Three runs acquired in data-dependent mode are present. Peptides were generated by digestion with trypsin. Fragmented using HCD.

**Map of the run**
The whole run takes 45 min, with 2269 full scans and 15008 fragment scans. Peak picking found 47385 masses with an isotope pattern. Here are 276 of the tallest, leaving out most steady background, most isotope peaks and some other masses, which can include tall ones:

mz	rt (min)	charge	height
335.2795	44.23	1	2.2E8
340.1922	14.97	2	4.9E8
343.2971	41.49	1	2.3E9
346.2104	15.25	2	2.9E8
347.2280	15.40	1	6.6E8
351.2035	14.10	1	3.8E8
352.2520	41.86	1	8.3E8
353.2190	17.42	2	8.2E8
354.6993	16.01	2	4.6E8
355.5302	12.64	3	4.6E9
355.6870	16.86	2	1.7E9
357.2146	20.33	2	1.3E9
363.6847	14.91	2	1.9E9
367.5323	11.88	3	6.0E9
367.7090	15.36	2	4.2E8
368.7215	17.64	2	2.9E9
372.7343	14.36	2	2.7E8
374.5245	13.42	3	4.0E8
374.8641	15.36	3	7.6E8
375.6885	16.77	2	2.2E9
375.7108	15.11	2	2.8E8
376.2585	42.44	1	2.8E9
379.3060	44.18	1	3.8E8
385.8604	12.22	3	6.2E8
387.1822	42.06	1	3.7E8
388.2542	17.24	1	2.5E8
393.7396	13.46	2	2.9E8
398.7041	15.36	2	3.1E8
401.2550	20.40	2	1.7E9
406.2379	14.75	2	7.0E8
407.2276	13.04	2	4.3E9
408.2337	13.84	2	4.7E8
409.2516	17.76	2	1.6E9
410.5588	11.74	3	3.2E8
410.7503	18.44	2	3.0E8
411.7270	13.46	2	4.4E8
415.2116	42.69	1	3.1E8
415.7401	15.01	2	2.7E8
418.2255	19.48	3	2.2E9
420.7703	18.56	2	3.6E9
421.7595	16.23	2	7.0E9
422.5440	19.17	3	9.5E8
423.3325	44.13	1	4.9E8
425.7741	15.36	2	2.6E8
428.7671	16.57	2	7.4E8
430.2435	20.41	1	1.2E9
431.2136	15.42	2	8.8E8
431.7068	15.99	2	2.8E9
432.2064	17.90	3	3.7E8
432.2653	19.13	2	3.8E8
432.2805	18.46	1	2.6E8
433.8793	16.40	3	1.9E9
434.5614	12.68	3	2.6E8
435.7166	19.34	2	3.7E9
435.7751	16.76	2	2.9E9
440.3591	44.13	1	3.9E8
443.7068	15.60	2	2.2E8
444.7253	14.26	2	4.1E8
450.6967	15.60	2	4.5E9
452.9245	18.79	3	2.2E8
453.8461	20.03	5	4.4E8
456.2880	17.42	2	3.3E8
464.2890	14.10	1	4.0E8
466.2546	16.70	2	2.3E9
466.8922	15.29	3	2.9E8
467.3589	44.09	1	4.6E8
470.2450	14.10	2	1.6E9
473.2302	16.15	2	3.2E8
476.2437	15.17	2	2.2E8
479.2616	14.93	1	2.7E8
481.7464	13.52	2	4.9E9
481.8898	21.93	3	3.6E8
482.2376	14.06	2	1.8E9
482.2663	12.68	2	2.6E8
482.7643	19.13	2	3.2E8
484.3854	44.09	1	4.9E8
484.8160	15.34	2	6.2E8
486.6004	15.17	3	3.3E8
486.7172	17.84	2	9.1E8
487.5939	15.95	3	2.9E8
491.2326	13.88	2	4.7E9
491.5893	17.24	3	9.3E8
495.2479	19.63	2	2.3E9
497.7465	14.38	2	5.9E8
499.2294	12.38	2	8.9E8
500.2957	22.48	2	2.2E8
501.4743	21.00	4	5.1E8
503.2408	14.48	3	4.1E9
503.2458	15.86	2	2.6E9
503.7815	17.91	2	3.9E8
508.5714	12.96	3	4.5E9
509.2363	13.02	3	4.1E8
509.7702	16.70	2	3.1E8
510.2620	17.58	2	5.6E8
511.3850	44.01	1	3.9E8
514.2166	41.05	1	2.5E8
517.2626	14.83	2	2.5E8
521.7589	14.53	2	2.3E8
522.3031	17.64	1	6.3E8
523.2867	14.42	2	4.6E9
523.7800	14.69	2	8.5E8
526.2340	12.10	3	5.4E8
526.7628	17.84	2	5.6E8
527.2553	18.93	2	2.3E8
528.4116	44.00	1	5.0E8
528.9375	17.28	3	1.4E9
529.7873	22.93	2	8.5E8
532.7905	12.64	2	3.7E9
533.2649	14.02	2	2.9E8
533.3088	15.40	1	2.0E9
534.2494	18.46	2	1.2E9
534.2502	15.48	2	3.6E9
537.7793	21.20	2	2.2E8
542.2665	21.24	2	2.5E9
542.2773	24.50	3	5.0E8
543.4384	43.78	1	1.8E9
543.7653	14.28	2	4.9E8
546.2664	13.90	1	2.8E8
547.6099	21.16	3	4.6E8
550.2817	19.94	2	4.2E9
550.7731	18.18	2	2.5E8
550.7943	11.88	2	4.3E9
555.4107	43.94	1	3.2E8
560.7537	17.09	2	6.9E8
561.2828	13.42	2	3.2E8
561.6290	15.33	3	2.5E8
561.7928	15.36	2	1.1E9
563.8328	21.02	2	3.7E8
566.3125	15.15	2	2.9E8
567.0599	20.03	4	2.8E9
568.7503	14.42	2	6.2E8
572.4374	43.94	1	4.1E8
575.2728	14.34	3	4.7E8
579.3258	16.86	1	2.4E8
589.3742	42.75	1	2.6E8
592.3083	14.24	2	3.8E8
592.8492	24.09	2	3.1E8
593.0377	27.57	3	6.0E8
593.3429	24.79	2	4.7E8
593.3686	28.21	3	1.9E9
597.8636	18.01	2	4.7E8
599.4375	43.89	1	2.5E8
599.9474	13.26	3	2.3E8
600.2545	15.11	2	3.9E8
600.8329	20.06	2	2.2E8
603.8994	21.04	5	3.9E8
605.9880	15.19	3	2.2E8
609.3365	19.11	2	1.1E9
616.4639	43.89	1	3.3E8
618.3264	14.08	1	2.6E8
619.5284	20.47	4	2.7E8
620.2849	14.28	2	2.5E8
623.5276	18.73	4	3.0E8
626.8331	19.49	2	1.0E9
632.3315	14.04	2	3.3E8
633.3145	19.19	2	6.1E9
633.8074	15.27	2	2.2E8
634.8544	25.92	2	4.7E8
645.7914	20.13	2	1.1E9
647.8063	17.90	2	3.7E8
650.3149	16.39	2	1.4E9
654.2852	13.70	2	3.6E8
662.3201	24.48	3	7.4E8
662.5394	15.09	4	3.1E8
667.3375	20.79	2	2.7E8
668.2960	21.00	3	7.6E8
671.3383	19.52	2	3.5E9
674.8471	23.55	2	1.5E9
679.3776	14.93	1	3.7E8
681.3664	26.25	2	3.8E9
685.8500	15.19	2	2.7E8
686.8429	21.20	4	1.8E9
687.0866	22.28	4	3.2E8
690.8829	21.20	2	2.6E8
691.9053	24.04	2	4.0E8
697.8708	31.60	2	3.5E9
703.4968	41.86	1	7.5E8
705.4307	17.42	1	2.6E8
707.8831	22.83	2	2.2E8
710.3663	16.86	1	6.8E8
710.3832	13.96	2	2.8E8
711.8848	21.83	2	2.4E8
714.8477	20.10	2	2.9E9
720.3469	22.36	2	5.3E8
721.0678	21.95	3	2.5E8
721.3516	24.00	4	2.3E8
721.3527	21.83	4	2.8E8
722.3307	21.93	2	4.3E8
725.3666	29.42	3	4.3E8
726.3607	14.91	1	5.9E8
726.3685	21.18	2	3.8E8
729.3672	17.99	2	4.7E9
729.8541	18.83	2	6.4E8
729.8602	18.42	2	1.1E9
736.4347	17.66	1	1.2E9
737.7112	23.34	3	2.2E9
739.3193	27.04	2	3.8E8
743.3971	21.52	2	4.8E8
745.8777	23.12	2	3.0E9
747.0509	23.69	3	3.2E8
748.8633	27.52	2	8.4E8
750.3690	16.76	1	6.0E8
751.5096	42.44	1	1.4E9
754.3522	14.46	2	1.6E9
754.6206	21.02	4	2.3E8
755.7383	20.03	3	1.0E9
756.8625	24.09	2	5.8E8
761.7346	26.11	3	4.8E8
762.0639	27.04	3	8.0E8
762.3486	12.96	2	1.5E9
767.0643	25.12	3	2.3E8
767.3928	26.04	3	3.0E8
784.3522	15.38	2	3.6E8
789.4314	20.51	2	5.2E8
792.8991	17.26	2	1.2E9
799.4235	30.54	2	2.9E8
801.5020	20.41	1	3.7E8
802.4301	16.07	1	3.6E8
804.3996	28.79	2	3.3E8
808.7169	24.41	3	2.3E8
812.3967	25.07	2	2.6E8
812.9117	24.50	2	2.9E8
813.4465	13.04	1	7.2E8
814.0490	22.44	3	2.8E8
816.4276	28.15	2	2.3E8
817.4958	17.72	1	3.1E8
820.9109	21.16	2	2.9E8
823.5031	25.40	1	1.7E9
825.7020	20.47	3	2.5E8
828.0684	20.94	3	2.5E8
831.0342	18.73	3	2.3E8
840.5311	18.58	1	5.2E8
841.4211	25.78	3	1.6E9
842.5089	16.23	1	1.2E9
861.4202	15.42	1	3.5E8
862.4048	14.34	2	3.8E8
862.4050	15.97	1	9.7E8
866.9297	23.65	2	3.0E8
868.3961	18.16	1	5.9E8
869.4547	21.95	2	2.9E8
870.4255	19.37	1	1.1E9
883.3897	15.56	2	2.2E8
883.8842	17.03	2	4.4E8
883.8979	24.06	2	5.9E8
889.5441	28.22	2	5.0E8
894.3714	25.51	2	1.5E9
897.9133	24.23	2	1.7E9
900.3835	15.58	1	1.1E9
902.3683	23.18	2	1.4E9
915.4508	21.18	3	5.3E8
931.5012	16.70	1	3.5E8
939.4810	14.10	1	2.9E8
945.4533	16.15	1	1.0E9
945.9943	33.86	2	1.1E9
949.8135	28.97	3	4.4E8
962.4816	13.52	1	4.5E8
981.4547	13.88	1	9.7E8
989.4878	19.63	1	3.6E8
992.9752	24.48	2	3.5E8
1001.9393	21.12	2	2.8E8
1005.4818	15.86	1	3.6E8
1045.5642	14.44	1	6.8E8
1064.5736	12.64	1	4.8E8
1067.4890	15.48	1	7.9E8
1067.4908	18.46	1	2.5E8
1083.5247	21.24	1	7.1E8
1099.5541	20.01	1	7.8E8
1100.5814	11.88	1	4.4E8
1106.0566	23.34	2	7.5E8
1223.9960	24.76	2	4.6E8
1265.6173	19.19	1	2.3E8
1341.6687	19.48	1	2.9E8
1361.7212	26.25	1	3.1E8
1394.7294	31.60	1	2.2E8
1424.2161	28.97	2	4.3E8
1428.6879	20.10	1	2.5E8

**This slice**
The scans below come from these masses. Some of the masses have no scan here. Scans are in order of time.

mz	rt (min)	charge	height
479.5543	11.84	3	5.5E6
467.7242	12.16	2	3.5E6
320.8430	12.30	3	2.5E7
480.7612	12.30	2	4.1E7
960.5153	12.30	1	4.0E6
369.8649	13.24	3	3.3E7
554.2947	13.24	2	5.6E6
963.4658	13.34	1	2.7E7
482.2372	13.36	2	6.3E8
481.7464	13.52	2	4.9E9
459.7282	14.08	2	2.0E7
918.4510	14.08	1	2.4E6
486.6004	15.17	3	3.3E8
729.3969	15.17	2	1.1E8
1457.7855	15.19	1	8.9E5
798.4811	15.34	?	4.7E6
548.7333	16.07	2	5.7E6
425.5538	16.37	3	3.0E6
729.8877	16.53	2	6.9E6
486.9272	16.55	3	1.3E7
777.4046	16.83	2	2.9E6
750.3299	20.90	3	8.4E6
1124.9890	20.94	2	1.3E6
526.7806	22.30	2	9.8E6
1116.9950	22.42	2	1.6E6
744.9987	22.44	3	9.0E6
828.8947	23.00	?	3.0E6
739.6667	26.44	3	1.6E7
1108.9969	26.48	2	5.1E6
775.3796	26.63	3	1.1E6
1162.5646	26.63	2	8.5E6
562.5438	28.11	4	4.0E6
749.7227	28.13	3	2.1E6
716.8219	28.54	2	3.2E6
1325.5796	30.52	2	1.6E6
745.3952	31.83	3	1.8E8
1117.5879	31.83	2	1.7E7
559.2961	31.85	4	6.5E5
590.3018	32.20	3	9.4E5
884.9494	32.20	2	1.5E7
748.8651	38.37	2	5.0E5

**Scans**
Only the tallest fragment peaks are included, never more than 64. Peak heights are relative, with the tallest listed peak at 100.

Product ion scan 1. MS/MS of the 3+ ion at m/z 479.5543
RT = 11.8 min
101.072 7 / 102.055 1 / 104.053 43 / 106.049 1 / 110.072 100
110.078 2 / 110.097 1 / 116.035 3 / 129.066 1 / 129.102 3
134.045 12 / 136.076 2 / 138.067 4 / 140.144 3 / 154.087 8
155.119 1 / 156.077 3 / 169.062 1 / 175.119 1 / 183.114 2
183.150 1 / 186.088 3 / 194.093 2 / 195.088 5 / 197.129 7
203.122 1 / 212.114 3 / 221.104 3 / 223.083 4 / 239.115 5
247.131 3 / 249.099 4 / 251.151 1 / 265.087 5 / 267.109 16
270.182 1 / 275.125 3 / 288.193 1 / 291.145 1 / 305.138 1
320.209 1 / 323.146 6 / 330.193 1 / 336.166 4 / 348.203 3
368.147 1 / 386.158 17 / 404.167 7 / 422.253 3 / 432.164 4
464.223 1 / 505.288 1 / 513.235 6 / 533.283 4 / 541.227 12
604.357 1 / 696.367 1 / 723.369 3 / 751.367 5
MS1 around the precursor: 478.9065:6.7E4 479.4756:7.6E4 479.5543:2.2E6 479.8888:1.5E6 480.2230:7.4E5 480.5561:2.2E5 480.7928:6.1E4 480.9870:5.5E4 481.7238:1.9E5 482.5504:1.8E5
ID: HEHHPLHGQVMD
Est. probability: 99%
Matched peaks:
101.072 → Imm-Q
102.055 → Imm-E
104.053 → Imm-M
110.072 → Imm-H
116.035 → y1-H2O
134.045 → y1
186.088 → internal-GQ
195.088 → internal-HG
239.115 → a2
247.131 → internal-HH-CO
249.099 → b2-H2O
251.151 → internal-LH
265.087 → y2
267.109 → b2
275.125 → internal-HH
323.146 → internal-HGQ
348.203 → internal-HPL
386.158 → b3-H2O
404.167 → b3
464.223 → b8-H2O²⁺
513.235 → a4
533.283 → internal-PLHGQ
541.227 → b4
723.369 → a6
751.367 → b6

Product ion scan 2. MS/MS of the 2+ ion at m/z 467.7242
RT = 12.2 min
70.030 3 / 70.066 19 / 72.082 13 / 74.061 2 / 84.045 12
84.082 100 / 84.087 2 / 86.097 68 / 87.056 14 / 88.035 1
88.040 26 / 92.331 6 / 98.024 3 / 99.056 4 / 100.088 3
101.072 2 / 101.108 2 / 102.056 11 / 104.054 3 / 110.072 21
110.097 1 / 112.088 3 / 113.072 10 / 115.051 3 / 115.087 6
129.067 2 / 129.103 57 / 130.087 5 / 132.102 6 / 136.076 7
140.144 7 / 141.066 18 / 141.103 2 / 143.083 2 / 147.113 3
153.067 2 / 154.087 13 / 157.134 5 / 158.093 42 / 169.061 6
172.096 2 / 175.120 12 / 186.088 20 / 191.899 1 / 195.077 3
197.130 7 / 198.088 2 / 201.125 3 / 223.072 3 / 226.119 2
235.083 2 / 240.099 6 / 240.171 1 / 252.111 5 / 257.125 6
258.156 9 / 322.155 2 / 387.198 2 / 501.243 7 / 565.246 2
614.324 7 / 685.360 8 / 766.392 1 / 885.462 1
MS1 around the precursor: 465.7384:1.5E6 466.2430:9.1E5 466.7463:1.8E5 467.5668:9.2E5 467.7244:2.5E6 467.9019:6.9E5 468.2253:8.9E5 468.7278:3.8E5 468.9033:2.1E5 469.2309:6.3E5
ID: NAALNEM(+15.99)R
Est. probability: 98%
Matched peaks:
84.045 → Imm-E-H2O
86.097 → Imm-L/I
87.056 → a1
102.056 → Imm-E
104.054 → Imm-M
112.088 → Imm-R-NH3
158.093 → a2
169.061 → b2-NH3
175.120 → y1
186.088 → b2
240.099 → b3-NH3
257.125 → b3
258.156 → y2-CH4SO
322.155 → y2
387.198 → y3-CH4SO
501.243 → y4-CH4SO
565.246 → y4
614.324 → y5-CH4SO

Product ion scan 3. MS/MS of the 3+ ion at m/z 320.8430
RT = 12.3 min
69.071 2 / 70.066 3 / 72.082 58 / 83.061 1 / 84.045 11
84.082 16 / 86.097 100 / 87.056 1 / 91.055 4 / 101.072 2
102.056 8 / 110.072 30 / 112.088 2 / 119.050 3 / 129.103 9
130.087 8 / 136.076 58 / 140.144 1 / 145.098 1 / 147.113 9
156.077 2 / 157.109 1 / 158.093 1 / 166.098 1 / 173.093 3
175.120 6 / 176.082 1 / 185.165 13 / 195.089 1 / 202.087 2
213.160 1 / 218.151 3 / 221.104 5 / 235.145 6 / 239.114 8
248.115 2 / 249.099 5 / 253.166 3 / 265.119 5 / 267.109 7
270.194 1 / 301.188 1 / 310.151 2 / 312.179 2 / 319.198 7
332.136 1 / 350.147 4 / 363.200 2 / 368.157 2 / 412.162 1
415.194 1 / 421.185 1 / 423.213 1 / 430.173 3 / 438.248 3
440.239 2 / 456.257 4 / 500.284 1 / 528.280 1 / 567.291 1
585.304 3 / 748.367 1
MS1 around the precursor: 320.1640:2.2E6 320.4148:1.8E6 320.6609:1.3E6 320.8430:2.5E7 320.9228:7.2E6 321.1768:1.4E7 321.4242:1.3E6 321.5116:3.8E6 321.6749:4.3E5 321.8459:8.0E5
ID: LVYEHTAK
Est. probability: 99%
Matched peaks:
72.082 → Imm-V
84.045 → Imm-E-H2O
84.082 → Imm-K-NH3
86.097 → Imm-L/I
102.056 → Imm-E
110.072 → Imm-H
129.103 → y1-H2O
130.087 → y1-NH3
136.076 → Imm-Y
145.098 → internal-TA-CO
147.113 → y1
173.093 → internal-TA
185.165 → a2
213.160 → b2
218.151 → y2
221.104 → internal-HT-H2O
239.114 → internal-HT
249.099 → internal-EH-H2O
267.109 → internal-EH
301.188 → y3-H2O
310.151 → internal-HTA
319.198 → y3
350.147 → internal-EHT-H2O
368.157 → internal-EHT
412.162 → internal-YEH-H2O
430.173 → internal-YEH
438.248 → y4-H2O
456.257 → y4
567.291 → y5-H2O
585.304 → y5
748.367 → y6

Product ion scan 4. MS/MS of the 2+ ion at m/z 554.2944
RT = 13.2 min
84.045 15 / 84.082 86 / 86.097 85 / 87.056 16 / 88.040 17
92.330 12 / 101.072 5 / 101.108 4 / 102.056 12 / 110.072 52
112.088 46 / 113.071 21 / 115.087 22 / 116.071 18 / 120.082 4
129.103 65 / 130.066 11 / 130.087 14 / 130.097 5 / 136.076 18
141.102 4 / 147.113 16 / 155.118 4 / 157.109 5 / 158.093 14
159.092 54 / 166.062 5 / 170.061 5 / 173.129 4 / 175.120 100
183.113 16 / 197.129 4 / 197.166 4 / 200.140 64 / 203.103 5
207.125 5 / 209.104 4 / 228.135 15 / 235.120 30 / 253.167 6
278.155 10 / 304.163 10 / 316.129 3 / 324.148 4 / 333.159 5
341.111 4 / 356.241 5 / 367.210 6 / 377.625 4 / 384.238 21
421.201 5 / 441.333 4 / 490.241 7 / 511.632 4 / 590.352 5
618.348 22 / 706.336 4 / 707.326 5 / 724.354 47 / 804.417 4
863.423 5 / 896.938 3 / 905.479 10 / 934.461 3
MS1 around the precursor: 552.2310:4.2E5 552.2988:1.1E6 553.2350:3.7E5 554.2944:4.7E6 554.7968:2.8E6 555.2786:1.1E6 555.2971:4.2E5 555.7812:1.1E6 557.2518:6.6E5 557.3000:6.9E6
ID: NLRPHWER
Est. probability: 99%
Matched peaks:
84.045 → Imm-E-H2O
86.097 → Imm-L/I
87.056 → a1
102.056 → Imm-E
110.072 → Imm-H
112.088 → Imm-R-NH3
157.109 → y1-H2O
158.093 → y1-NH3
159.092 → Imm-W
175.120 → y1
200.140 → a2
207.125 → internal-PH-CO
228.135 → b2
235.120 → internal-PH
304.163 → y2
316.129 → internal-WE
324.148 → internal-HW
356.241 → a3
367.210 → b3-NH3
384.238 → b3
421.201 → internal-PHW
490.241 → y3
590.352 → a5
618.348 → b5
706.336 → y5-H2O
707.326 → y5-NH3
724.354 → y5
863.423 → y6-NH3

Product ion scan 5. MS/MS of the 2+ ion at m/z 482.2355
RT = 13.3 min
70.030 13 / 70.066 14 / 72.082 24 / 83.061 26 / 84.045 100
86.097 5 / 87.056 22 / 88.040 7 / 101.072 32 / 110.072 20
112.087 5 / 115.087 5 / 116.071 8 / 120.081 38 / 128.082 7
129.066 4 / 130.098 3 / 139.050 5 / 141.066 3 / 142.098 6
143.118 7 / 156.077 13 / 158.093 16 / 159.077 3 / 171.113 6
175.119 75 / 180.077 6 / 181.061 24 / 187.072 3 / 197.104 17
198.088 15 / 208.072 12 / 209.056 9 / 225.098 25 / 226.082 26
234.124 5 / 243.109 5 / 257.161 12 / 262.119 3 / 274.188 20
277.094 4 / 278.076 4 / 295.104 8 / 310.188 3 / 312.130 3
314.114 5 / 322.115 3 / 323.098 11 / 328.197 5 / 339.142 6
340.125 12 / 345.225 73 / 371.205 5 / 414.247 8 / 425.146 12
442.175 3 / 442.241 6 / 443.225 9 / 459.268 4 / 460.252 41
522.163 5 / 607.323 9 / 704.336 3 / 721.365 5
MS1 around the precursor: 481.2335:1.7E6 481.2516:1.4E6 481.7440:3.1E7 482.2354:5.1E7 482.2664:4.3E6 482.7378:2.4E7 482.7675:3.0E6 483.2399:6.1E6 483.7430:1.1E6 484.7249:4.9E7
ID: QNNFN(+0.98)AVR
Est. probability: 99%
Matched peaks:
72.082 → Imm-V
84.045 → Imm-Q-NH3
87.056 → Imm-N
101.072 → a1
112.087 → Imm-R-NH3
120.081 → Imm-F
143.118 → internal-AV-CO
158.093 → y1-NH3
159.077 → internal-N(+0.98)A-CO
171.113 → internal-AV
175.119 → y1
187.072 → internal-N(+0.98)A
225.098 → b2-H2O
226.082 → b2-NH3
234.124 → internal-NF-CO
243.109 → b2
257.161 → y2-NH3
262.119 → internal-NF
274.188 → y2
328.197 → y3-NH3
339.142 → b3-H2O
340.125 → b3-NH3
345.225 → y3
442.241 → y4-H2O
443.225 → y4-NH3
460.252 → y4
607.323 → y5
704.336 → y6-NH3
721.365 → y6

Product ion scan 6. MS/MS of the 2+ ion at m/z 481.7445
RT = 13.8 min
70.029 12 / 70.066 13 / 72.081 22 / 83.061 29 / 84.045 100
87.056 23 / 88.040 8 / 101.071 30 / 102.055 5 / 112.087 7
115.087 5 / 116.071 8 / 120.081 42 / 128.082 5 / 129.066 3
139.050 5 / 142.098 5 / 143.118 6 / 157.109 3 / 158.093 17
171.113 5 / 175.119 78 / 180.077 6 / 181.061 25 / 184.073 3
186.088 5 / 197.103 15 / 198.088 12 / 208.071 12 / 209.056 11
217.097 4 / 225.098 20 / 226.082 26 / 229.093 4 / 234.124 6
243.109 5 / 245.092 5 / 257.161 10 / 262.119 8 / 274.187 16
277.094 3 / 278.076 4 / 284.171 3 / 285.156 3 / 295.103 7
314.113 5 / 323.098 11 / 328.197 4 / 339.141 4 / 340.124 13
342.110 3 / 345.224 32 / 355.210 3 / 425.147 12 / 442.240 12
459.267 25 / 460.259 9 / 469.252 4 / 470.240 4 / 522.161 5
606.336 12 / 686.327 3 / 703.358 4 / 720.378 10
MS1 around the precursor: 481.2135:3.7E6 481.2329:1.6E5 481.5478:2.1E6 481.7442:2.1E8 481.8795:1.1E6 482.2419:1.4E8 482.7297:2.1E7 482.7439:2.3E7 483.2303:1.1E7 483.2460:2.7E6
Compared with scan 5, this peptide measures about 0.98 Da lighter. Recurring here: that scan's b2, y1, y2 and y3. Moved by the same mass: that scan's y4 to 459.267, y5 to 606.336, y6 to 720.378.
ID: QNNFNAVR
Est. probability: 99%
Matched peaks:
72.081 → Imm-V
84.045 → Imm-Q-NH3
87.056 → Imm-N
101.071 → a1
112.087 → Imm-R-NH3
120.081 → Imm-F
143.118 → internal-AV-CO
157.109 → y1-H2O
158.093 → y1-NH3
171.113 → internal-AV
175.119 → y1
186.088 → internal-NA
225.098 → b2-H2O
226.082 → b2-NH3
229.093 → internal-NN
234.124 → internal-NF-CO
243.109 → b2
257.161 → y2-NH3
262.119 → internal-NF
274.187 → y2
285.156 → internal-NAV
328.197 → y3-NH3
339.141 → b3-H2O
340.124 → b3-NH3
345.224 → y3
442.240 → y4-NH3
459.267 → y4
606.336 → y5
703.358 → y6-NH3
720.378 → y6

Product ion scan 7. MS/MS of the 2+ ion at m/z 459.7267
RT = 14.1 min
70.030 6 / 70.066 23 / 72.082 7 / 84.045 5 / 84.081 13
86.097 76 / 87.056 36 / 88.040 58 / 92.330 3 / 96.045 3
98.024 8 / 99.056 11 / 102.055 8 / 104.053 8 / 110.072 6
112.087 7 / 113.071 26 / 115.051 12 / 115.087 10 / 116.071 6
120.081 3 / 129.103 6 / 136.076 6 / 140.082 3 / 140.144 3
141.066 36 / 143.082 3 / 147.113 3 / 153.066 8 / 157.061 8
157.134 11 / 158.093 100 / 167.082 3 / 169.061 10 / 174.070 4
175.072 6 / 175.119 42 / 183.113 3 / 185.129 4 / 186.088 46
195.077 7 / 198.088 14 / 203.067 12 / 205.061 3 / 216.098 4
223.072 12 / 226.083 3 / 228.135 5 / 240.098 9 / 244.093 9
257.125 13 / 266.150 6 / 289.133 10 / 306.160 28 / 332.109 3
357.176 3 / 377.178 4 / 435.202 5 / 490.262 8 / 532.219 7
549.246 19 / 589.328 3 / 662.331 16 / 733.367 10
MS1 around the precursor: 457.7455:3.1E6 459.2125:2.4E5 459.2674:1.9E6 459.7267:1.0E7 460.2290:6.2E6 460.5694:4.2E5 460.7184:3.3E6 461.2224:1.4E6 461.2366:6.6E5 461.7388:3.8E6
Against scan 2, the neutral mass is about 16.00 Da lighter. The peaks in common include scan 2's b2, b3 and y1. Moved by the same mass: that scan's y2 to 306.160, y4 to 549.246.
ID: NAALNEMR
Est. probability: 99%
Matched peaks:
84.045 → Imm-E-H2O
86.097 → Imm-L/I
87.056 → a1
102.055 → Imm-E
104.053 → Imm-M
112.087 → Imm-R-NH3
115.087 → internal-AA-CO
143.082 → internal-AA
157.134 → internal-AL-CO
158.093 → a2
169.061 → b2-NH3
175.119 → y1
185.129 → internal-AL
186.088 → b2
216.098 → internal-NE-CO
226.083 → internal-NE-H2O
228.135 → internal-LN
240.098 → b3-NH3
244.093 → internal-NE
257.125 → b3
289.133 → y2-NH3
306.160 → y2
357.176 → internal-LNE
435.202 → y3
532.219 → y4-NH3
549.246 → y4
662.331 → y5
733.367 → y6
Likely interfering peptide: SDEVLSDR [z=2] - b2 203.067, b3 332.109, y3 377.178, y4 490.262, y5 589.328

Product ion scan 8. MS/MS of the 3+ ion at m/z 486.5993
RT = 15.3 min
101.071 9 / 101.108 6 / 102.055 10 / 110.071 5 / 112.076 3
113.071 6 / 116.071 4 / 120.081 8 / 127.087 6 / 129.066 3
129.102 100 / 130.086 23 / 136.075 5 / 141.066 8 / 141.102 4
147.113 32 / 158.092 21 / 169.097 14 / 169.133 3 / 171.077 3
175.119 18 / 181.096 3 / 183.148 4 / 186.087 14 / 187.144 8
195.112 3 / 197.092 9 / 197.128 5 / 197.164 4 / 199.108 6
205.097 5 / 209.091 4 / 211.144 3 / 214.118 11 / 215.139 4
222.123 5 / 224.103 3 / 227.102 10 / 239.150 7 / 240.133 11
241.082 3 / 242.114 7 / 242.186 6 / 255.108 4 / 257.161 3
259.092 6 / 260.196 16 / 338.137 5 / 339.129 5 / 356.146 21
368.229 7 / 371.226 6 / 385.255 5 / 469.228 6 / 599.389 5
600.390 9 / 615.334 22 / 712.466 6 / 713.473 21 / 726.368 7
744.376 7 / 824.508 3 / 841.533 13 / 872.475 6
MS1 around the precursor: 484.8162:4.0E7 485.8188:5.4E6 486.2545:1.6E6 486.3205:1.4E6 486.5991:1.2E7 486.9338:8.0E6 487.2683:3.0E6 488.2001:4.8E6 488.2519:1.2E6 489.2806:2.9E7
ID: VNASTLKEPEEIK
Est. probability: 99%
Matched peaks:
101.108 → Imm-K
102.055 → Imm-E
129.102 → y1-H2O
130.086 → y1-NH3
147.113 → y1
197.092 → b2-NH3
214.118 → b2
242.186 → y2-H2O
257.161 → a3
260.196 → y2
338.137 → internal-EPE-H2O
356.146 → internal-EPE
371.226 → y3-H2O
469.228 → internal-PEEI
615.334 → y5
726.368 → y6-H2O
744.376 → y6
872.475 → y7

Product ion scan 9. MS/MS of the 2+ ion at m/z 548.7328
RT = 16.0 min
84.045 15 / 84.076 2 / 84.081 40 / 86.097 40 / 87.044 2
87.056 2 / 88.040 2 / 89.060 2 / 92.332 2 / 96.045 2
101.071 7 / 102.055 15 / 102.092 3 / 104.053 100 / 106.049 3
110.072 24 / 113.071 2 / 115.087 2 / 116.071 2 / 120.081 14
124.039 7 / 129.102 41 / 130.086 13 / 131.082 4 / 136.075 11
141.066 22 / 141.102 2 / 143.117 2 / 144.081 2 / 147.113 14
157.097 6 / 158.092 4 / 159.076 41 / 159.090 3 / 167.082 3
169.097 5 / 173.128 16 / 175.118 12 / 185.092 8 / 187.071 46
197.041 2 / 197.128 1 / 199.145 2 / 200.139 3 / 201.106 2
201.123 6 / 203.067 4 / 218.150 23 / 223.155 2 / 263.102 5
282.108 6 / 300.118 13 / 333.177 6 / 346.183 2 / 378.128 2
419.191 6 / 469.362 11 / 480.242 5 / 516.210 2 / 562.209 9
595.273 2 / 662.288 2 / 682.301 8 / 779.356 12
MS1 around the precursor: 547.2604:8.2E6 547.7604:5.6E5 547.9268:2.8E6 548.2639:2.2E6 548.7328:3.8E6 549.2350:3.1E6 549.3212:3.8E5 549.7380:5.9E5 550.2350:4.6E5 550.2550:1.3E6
ID: GEMPSDFDAK
Est. probability: 99%
Matched peaks:
84.045 → Imm-E-H2O
84.081 → Imm-K-NH3
88.040 → Imm-D
102.055 → Imm-E
104.053 → Imm-M
120.081 → Imm-F
129.102 → y1-H2O
130.086 → y1-NH3
147.113 → y1
157.097 → internal-PS-CO
159.076 → a2
167.082 → internal-PS-H2O
185.092 → internal-PS
187.071 → b2
200.139 → y2-H2O
201.123 → y2-NH3
203.067 → internal-SD
218.150 → y2
263.102 → internal-DF
282.108 → internal-PSD-H2O
300.118 → internal-PSD
333.177 → y3
378.128 → internal-DFD
480.242 → y4
562.209 → internal-PSDFD
595.273 → y5
682.301 → y6
779.356 → y7

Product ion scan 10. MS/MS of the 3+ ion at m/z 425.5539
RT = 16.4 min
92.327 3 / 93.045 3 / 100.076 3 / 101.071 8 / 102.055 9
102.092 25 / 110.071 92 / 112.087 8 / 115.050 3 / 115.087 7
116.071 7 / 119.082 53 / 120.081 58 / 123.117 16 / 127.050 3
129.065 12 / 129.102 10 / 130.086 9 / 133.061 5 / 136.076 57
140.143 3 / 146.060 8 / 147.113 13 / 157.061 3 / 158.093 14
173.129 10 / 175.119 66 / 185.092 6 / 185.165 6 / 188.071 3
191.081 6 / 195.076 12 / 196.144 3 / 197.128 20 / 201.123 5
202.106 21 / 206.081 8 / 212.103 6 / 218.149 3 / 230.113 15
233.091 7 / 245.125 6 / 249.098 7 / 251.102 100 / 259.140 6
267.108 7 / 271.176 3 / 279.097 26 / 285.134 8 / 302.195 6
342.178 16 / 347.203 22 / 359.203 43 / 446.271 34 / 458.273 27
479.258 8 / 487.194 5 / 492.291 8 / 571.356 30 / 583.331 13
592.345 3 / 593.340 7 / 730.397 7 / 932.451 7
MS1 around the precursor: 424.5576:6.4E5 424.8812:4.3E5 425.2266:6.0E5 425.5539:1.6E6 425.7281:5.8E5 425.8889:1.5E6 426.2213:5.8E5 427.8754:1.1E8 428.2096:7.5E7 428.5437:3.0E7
ID: TQISDFHVATR
Est. probability: 99%
Matched peaks:
101.071 → Imm-Q
110.071 → Imm-H
112.087 → Imm-R-NH3
120.081 → Imm-F
158.093 → y1-NH3
175.119 → y1
212.103 → b2-H2O
230.113 → b2
259.140 → y2-NH3
347.203 → y3
446.271 → y4
487.194 → internal-SDFH
583.331 → y5
730.397 → y6
932.451 → y8

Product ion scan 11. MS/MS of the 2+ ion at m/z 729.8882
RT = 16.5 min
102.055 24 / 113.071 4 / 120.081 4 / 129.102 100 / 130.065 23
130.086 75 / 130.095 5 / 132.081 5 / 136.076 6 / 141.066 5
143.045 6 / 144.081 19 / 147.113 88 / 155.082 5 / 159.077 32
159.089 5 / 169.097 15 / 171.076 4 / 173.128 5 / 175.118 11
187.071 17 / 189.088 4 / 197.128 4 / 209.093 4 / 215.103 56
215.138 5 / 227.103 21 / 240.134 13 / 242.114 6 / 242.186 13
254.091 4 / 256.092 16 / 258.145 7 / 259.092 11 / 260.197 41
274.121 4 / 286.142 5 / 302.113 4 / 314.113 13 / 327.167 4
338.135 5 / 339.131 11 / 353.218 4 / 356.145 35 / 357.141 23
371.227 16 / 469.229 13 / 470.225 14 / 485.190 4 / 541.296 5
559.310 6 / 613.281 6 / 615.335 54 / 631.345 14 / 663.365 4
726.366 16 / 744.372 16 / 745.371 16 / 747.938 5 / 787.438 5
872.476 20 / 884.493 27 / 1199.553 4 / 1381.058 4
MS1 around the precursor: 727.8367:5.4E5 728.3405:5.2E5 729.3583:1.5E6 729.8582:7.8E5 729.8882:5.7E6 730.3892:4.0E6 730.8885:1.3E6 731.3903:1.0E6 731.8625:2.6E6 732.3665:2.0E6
Compared with scan 8, the neutral mass is about 0.99 Da heavier. The peaks in common include that scan's y1, y2, y5, y6 and y7. Shifted by that mass: that scan's b2 to 215.103.
ID: VN(+0.98)ASTLKEPEEIK
Est. probability: 99%
Matched peaks:
102.055 → Imm-E
129.102 → y1-H2O
130.086 → y1-NH3
141.066 → internal-AS-H2O
147.113 → y1
159.077 → internal-AS
171.076 → internal-ST-H2O
187.071 → internal-N(+0.98)A
189.088 → internal-ST
197.128 → internal-TL-H2O
209.093 → internal-EP-H2O
215.103 → b2
215.138 → internal-TL
227.103 → internal-EP
242.186 → y2-H2O
258.145 → a3
259.092 → internal-EE
260.197 → y2
286.142 → b3
356.145 → b4-NH3
371.227 → y3-H2O
469.229 → internal-PEEI
485.190 → internal-EPEE
615.335 → y5
726.366 → y6-H2O
744.372 → y6
872.476 → y7

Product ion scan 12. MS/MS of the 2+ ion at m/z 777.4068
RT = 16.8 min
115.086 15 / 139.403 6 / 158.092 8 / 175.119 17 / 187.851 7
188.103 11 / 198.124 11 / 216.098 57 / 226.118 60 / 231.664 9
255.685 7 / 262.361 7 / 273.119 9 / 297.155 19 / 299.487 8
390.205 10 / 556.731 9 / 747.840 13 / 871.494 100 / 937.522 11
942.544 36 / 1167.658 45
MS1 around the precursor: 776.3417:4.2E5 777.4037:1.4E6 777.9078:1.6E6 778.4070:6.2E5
ID: NTGNPQAPGTLIGASR
Est. probability: 90%
Matched peaks:
158.092 → y1-NH3
175.119 → y1
188.103 → a2
198.124 → internal-PQ-CO
216.098 → b2
226.118 → internal-PQ
273.119 → b3
297.155 → internal-PQA
390.205 → y4
871.494 → y9
942.544 → y10
1167.658 → y12

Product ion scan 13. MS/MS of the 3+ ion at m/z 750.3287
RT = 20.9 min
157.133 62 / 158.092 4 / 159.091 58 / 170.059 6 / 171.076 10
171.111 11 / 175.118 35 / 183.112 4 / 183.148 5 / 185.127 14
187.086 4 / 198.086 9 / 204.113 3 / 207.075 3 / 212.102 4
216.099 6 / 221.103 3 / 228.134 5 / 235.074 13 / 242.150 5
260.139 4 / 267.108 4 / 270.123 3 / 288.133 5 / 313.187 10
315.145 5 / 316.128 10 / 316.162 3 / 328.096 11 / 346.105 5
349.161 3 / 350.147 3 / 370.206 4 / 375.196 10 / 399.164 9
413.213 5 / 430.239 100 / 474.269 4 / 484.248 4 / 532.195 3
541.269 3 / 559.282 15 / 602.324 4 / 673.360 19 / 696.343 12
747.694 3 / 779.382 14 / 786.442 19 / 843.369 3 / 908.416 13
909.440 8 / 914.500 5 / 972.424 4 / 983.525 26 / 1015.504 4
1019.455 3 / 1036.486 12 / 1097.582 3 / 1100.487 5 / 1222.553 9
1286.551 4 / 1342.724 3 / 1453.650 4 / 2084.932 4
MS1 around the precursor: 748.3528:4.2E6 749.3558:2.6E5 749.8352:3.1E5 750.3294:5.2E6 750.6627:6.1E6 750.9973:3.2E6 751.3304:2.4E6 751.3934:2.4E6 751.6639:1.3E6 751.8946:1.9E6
ID: ALQSM(+15.99)WETWQEM(+15.99)HEPGTR
Est. probability: 99%
Matched peaks:
157.133 → a2
158.092 → y1-NH3
159.091 → Imm-W
175.118 → y1
185.127 → b2
198.086 → internal-QS-H2O
216.099 → internal-QS
235.074 → internal-SM(+15.99)
242.150 → internal-LQ
260.139 → internal-TW-CO
267.108 → internal-HE
270.123 → internal-TW-H2O
288.133 → internal-TW
313.187 → b3
315.145 → internal-WQ
316.128 → internal-WE
316.162 → y3-NH3
413.213 → y4-NH3
430.239 → y4
541.269 → y5-H2O
559.282 → y5
696.343 → y6
779.382 → y7-CH4SO
843.369 → y7
908.416 → y8-CH4SO
972.424 → y8
1100.487 → y9
1222.553 → y10-CH4SO
1286.551 → y10

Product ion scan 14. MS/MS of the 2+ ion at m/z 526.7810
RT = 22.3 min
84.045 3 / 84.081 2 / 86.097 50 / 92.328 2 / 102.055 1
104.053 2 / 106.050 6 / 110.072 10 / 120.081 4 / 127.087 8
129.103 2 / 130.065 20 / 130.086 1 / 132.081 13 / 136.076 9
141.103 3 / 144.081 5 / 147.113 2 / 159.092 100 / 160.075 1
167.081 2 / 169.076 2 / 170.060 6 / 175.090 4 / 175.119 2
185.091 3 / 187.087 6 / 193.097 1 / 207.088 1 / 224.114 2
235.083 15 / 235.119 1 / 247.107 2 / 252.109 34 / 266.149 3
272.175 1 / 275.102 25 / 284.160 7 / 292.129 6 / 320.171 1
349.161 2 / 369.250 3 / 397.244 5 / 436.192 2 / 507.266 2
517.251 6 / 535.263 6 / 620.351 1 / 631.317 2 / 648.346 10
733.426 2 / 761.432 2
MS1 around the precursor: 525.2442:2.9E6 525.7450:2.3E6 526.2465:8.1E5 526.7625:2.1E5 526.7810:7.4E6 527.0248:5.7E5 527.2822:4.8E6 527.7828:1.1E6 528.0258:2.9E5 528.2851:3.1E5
ID: NHPSVIIWS
Est. probability: 99%
Matched peaks:
86.097 → Imm-L/I
106.050 → y1
110.072 → Imm-H
159.092 → Imm-W
167.081 → internal-PS-H2O
185.091 → internal-PS
224.114 → a2
235.083 → b2-NH3
235.119 → internal-HP
252.109 → b2
266.149 → internal-PSV-H2O
284.160 → internal-PSV
292.129 → y2
349.161 → b3
397.244 → internal-PSVI
436.192 → b4
507.266 → a5
517.251 → b5-H2O
535.263 → b5
620.351 → a6
631.317 → b6-NH3
648.346 → b6
761.432 → b7

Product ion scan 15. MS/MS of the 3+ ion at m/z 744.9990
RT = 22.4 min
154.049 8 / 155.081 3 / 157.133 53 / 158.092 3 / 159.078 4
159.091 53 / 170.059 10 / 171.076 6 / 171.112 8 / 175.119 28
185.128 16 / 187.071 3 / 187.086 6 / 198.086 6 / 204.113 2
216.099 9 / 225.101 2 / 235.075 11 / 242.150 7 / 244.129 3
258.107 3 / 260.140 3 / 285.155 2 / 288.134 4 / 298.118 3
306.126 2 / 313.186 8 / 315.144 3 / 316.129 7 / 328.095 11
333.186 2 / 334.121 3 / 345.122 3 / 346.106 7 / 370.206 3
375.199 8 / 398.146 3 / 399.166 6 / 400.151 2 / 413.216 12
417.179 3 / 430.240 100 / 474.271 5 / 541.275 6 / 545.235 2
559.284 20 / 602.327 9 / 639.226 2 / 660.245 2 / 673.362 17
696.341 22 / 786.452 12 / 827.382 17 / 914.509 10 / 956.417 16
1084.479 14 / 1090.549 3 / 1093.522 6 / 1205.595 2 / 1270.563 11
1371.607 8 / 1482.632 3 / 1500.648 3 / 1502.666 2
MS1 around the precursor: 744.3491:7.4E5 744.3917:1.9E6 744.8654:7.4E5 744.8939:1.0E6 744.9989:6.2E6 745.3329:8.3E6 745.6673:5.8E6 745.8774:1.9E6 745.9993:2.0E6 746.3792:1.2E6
Against scan 13, the neutral mass is about 15.99 Da lighter. Shared peaks include that scan's b2, b3, y1, y4, y5 and y6. Shifted by that mass: that scan's y7 to 827.382, y8 to 956.417, y9 to 1084.479, y10 to 1270.563.
ID: ALQSM(+15.99)WETWQEMHEPGTR
Est. probability: 99%
Matched peaks:
155.081 → internal-PG
157.133 → a2
158.092 → y1-NH3
159.091 → Imm-W
175.119 → y1
185.128 → b2
198.086 → internal-QS-H2O
216.099 → internal-QS
235.075 → internal-SM(+15.99)
242.150 → internal-LQ
258.107 → internal-QE
260.140 → internal-TW-CO
288.134 → internal-TW
298.118 → internal-WE-H2O
306.126 → internal-M(+15.99)W-CO
313.186 → b3
315.144 → internal-WQ
316.129 → internal-WE
333.186 → y3
334.121 → internal-M(+15.99)W
398.146 → internal-EMH
399.166 → internal-WET-H2O
413.216 → y4-NH3
417.179 → internal-WET
430.240 → y4
541.275 → y5-H2O
545.235 → internal-ETWQ
559.284 → y5
696.341 → y6
827.382 → y7
956.417 → y8
1084.479 → y9
1270.563 → y10
1371.607 → y11
1482.632 → y12-H2O
1500.648 → y12

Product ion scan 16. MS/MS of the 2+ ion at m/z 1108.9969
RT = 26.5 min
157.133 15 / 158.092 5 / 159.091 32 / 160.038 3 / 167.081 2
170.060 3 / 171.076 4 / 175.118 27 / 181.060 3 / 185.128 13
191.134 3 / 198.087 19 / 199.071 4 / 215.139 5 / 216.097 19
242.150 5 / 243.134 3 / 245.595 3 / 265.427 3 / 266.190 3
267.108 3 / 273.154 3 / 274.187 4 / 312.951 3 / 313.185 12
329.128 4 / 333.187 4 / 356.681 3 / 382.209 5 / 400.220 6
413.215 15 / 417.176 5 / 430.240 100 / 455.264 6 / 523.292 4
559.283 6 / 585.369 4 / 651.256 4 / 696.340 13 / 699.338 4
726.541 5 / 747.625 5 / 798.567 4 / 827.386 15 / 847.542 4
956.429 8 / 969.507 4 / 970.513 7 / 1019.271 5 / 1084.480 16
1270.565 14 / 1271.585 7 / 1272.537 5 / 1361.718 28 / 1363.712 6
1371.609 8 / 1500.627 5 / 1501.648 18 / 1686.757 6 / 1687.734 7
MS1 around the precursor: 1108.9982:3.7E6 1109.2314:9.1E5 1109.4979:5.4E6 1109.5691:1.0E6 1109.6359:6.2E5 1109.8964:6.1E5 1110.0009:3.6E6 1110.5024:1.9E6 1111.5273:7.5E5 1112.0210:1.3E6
Against scan 15, the neutral mass is about 16.00 Da lighter. The peaks in common include that scan's y5, y6, y7, y8, y9, y10, y11 and y12.
ID: ALQSMWETWQEMHEPGTR
Est. probability: 99%
Matched peaks:
157.133 → a2
158.092 → y1-NH3
159.091 → Imm-W
175.118 → y1
185.128 → b2
198.087 → internal-QS-H2O
216.097 → internal-QS
242.150 → internal-LQ
267.108 → internal-HE
313.185 → b3
333.187 → y3
382.209 → b4-H2O
400.220 → b4
413.215 → y4-NH3
417.176 → internal-WET
430.240 → y4
559.283 → y5
696.340 → y6
699.338 → b6-H2O
827.386 → y7
956.429 → y8
1084.480 → y9
1270.565 → y10
1371.609 → y11
1500.627 → y12
1686.757 → y13

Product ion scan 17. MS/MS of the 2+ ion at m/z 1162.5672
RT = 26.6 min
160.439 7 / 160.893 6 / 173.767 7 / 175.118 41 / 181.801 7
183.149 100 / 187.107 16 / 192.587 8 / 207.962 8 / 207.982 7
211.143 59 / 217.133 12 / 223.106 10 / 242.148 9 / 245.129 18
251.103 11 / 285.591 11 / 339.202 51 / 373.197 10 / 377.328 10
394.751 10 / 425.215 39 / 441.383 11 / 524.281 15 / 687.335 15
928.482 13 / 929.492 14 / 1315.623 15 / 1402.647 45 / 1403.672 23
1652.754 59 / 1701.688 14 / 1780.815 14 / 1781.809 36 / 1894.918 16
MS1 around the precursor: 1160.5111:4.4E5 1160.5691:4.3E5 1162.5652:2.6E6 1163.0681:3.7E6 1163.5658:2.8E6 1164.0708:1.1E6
ID: SVFPIQSYSGNSELQYVSYR
Est. probability: 99%
Matched peaks:
175.118 → y1
187.107 → b2
339.202 → internal-PIQ
425.215 → y3
524.281 → y4
687.335 → y5
928.482 → y7
929.492 → y7 13C
1315.623 → y11
1402.647 → y12
1652.754 → y14
1780.815 → y15

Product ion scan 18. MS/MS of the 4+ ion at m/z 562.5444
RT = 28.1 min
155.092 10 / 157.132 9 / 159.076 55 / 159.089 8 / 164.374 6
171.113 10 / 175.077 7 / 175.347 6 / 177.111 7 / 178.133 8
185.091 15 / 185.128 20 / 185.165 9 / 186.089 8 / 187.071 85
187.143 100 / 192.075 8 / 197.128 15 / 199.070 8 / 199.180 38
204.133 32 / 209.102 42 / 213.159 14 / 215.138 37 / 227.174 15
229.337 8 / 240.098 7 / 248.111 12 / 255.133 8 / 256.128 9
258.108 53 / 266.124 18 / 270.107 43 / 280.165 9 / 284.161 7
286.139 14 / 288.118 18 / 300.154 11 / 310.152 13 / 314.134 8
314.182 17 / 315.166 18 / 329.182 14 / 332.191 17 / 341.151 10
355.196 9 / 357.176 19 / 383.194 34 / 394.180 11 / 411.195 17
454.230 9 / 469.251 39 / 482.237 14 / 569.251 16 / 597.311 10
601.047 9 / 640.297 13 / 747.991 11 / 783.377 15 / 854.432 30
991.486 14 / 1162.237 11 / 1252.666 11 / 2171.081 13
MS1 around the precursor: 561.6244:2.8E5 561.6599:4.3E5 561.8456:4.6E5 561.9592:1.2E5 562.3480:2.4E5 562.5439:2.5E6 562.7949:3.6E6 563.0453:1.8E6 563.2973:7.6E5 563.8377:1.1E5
ID: ADTLADAVLITTAHAWQHQGK
Est. probability: 90%
Matched peaks:
159.076 → a2
159.089 → Imm-W
187.071 → b2
204.133 → y2
258.108 → internal-ADA
270.107 → b3-H2O
286.139 → internal-DAV
288.118 → b3
300.154 → internal-LAD
310.152 → internal-TAH
314.182 → y3-H2O
315.166 → y3-NH3
332.191 → y3
357.176 → internal-ADAV
383.194 → b4-H2O
394.180 → internal-QHQ
411.195 → internal-TTAH
454.230 → b5-H2O
469.251 → y4
569.251 → b6-H2O
597.311 → y5
640.297 → b7-H2O
783.377 → y6
854.432 → y7
991.486 → y8

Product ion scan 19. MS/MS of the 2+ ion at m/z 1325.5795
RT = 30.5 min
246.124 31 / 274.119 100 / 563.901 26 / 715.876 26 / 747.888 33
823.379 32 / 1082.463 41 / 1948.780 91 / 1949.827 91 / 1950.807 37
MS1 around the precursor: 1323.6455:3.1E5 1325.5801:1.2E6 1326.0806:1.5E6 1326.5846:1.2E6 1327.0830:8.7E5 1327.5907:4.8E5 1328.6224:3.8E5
ID: SWTDVLPEFGGDTYGSDNFMQQR
Est. probability: 60%
Matched peaks:
246.124 → a2
274.119 → b2
823.379 → y6
1082.463 → y9
1948.780 → y17

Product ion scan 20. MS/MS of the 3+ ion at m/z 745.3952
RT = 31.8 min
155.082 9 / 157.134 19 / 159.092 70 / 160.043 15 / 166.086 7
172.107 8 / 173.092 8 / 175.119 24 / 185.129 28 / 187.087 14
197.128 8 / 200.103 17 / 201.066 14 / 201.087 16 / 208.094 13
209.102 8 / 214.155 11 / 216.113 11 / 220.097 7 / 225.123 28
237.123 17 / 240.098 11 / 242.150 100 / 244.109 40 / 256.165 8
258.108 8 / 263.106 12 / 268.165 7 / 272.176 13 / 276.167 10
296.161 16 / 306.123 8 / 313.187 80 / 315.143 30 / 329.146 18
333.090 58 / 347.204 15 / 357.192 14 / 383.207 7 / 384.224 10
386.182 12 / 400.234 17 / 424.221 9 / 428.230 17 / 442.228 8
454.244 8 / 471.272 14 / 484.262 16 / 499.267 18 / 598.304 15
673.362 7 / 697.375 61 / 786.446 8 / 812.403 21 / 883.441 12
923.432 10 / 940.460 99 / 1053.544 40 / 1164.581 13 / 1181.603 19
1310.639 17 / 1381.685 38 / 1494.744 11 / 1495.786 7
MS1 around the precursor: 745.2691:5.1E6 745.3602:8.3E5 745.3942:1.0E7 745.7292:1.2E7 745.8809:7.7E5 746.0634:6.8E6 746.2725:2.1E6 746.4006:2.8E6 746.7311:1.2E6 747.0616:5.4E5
ID: IQALAGWIAEQIGADVNHATR
Est. probability: 99%
Matched peaks:
155.082 → internal-AT-H2O
157.134 → internal-AL-CO
159.092 → Imm-W
172.107 → internal-QA-CO
173.092 → internal-AT
175.119 → y1
185.129 → internal-AL
200.103 → internal-QA
201.087 → internal-AE
209.102 → internal-HA
214.155 → a2
216.113 → internal-GW-CO
225.123 → b2-NH3
240.098 → internal-EQ-H2O
242.150 → b2
244.109 → internal-GW
256.165 → internal-ALA
258.108 → internal-EQ
276.167 → y2
296.161 → b3-NH3
313.187 → b3
315.143 → internal-AGW
329.146 → internal-AEQ
347.204 → y3
357.192 → internal-GWI
384.224 → internal-QALA
428.230 → internal-LAGW
442.228 → internal-IAEQ
484.262 → y4
598.304 → y5
697.375 → y6
812.403 → y7
883.441 → y8
923.432 → y9-NH3
940.460 → y9
1053.544 → y10
1164.581 → y11-NH3
1181.603 → y11
1310.639 → y12
1381.685 → y13

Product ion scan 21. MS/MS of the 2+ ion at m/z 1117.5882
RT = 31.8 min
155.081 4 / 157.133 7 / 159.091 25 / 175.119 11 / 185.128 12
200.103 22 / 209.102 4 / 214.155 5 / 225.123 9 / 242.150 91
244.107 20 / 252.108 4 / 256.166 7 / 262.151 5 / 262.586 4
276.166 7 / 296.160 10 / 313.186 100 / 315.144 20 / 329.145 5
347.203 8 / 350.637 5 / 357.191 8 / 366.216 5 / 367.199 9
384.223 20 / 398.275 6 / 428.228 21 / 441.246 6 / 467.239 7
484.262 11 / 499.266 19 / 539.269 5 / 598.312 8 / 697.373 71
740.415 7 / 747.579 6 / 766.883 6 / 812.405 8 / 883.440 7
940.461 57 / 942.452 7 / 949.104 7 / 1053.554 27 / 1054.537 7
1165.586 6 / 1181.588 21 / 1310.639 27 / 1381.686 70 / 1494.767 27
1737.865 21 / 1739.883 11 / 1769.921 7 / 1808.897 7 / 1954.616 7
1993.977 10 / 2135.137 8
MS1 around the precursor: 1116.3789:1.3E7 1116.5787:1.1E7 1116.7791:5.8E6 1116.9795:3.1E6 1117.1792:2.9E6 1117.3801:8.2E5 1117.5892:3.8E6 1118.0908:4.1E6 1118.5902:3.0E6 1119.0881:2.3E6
Same neutral mass as scan 20, in a different charge state and at about the same time. Shared peaks include scan 20's y5, y6, y7, y8, y9, y11, y12 and y13.
ID: IQALAGWIAEQIGADVNHATR
Est. probability: 99%
Matched peaks:
157.133 → internal-AL-CO
159.091 → Imm-W
175.119 → y1
185.128 → internal-AL
200.103 → internal-QA
209.102 → internal-HA
214.155 → a2
225.123 → b2-NH3
242.150 → b2
244.107 → internal-GW
252.108 → internal-NH
256.166 → internal-ALA
276.166 → y2
296.160 → b3-NH3
313.186 → b3
315.144 → internal-AGW
329.145 → internal-AEQ
347.203 → y3
357.191 → internal-GWI
384.223 → internal-QALA
428.228 → internal-LAGW
467.239 → y4-NH3
484.262 → y4
598.312 → y5
697.373 → y6
740.415 → b7
812.405 → y7
883.440 → y8
940.461 → y9
1181.588 → y11
1310.639 → y12
1381.686 → y13
1494.767 → y14
1737.865 → y16
1808.897 → y17

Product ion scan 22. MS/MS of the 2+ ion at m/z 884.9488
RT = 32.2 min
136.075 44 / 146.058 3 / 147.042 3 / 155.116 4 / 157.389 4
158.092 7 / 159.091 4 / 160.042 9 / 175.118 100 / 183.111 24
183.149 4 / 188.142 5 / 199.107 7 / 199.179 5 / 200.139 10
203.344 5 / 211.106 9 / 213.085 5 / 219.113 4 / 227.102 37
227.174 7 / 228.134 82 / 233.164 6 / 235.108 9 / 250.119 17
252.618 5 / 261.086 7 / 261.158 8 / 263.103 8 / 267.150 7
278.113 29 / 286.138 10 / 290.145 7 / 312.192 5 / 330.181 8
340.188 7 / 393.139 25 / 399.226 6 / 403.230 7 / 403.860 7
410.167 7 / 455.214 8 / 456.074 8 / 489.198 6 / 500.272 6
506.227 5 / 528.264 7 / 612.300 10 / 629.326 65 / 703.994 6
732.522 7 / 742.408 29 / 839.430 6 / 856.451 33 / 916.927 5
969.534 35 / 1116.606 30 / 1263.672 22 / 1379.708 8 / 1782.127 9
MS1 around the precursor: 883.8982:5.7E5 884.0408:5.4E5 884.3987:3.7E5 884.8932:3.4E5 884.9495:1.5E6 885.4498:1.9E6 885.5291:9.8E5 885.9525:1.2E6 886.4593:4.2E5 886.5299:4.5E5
ID: INYDFFLNLPEIDR
Est. probability: 99%
Matched peaks:
136.075 → Imm-Y
158.092 → y1-NH3
175.118 → y1
199.107 → internal-PE-CO
200.139 → a2
211.106 → b2-NH3
227.102 → internal-PE
228.134 → b2
233.164 → internal-FL-CO
235.108 → internal-DF-CO
250.119 → internal-NY-CO
261.158 → internal-FL
263.103 → internal-DF
278.113 → internal-NY
290.145 → y2
340.188 → internal-LPE
393.139 → internal-NYD
403.230 → y3
410.167 → internal-DFF
455.214 → internal-PEID
489.198 → b4-NH3
506.227 → b4
612.300 → y5-NH3
629.326 → y5
742.408 → y6
839.430 → y7-NH3
856.451 → y7
969.534 → y8
1116.606 → y9
1263.672 → y10

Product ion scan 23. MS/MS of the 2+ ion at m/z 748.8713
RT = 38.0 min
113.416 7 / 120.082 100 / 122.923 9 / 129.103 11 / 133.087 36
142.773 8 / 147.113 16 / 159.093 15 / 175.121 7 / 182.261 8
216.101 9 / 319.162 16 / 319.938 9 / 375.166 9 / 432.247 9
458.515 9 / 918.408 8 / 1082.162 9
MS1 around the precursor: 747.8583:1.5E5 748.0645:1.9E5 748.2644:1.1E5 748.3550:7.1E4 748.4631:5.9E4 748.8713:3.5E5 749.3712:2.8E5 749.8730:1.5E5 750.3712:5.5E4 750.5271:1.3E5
ID: unidentified

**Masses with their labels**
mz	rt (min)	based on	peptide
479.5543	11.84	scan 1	HEHHPLHGQVMD
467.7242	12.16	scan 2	NAALNEM(+15.99)R
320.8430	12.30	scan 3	LVYEHTAK
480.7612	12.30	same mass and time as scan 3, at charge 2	LVYEHTAK
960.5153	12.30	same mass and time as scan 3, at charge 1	LVYEHTAK
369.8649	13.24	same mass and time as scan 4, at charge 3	NLRPHWER
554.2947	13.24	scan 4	NLRPHWER
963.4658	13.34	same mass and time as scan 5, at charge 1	QNNFN(+0.98)AVR
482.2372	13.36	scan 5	QNNFN(+0.98)AVR
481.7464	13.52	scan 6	QNNFNAVR
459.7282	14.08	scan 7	NAALNEMR
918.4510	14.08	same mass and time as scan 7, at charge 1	NAALNEMR
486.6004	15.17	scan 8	VNASTLKEPEEIK
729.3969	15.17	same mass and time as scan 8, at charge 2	VNASTLKEPEEIK
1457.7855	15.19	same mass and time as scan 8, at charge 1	VNASTLKEPEEIK
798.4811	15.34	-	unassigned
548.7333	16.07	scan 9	GEMPSDFDAK
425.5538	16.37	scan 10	TQISDFHVATR
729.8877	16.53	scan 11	VN(+0.98)ASTLKEPEEIK
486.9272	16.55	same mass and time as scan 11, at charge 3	VN(+0.98)ASTLKEPEEIK
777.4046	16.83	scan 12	NTGNPQAPGTLIGASR
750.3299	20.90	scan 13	ALQSM(+15.99)WETWQEM(+15.99)HEPGTR
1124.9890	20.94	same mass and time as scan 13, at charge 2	ALQSM(+15.99)WETWQEM(+15.99)HEPGTR
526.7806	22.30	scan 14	NHPSVIIWS
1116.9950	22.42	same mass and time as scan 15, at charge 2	ALQSM(+15.99)WETWQEMHEPGTR
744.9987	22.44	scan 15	ALQSM(+15.99)WETWQEMHEPGTR
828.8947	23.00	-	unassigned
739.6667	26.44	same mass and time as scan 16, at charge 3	ALQSMWETWQEMHEPGTR
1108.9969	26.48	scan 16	ALQSMWETWQEMHEPGTR
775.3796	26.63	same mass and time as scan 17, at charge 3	SVFPIQSYSGNSELQYVSYR
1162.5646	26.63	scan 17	SVFPIQSYSGNSELQYVSYR
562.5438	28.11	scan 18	ADTLADAVLITTAHAWQHQGK
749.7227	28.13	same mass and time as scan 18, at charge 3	ADTLADAVLITTAHAWQHQGK
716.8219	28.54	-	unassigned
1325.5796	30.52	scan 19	SWTDVLPEFGGDTYGSDNFMQQR (uncertain)
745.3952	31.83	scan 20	IQALAGWIAEQIGADVNHATR
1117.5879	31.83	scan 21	IQALAGWIAEQIGADVNHATR
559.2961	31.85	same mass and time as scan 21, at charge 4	IQALAGWIAEQIGADVNHATR
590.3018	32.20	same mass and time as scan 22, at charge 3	INYDFFLNLPEIDR
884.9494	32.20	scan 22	INYDFFLNLPEIDR
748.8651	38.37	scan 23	unassigned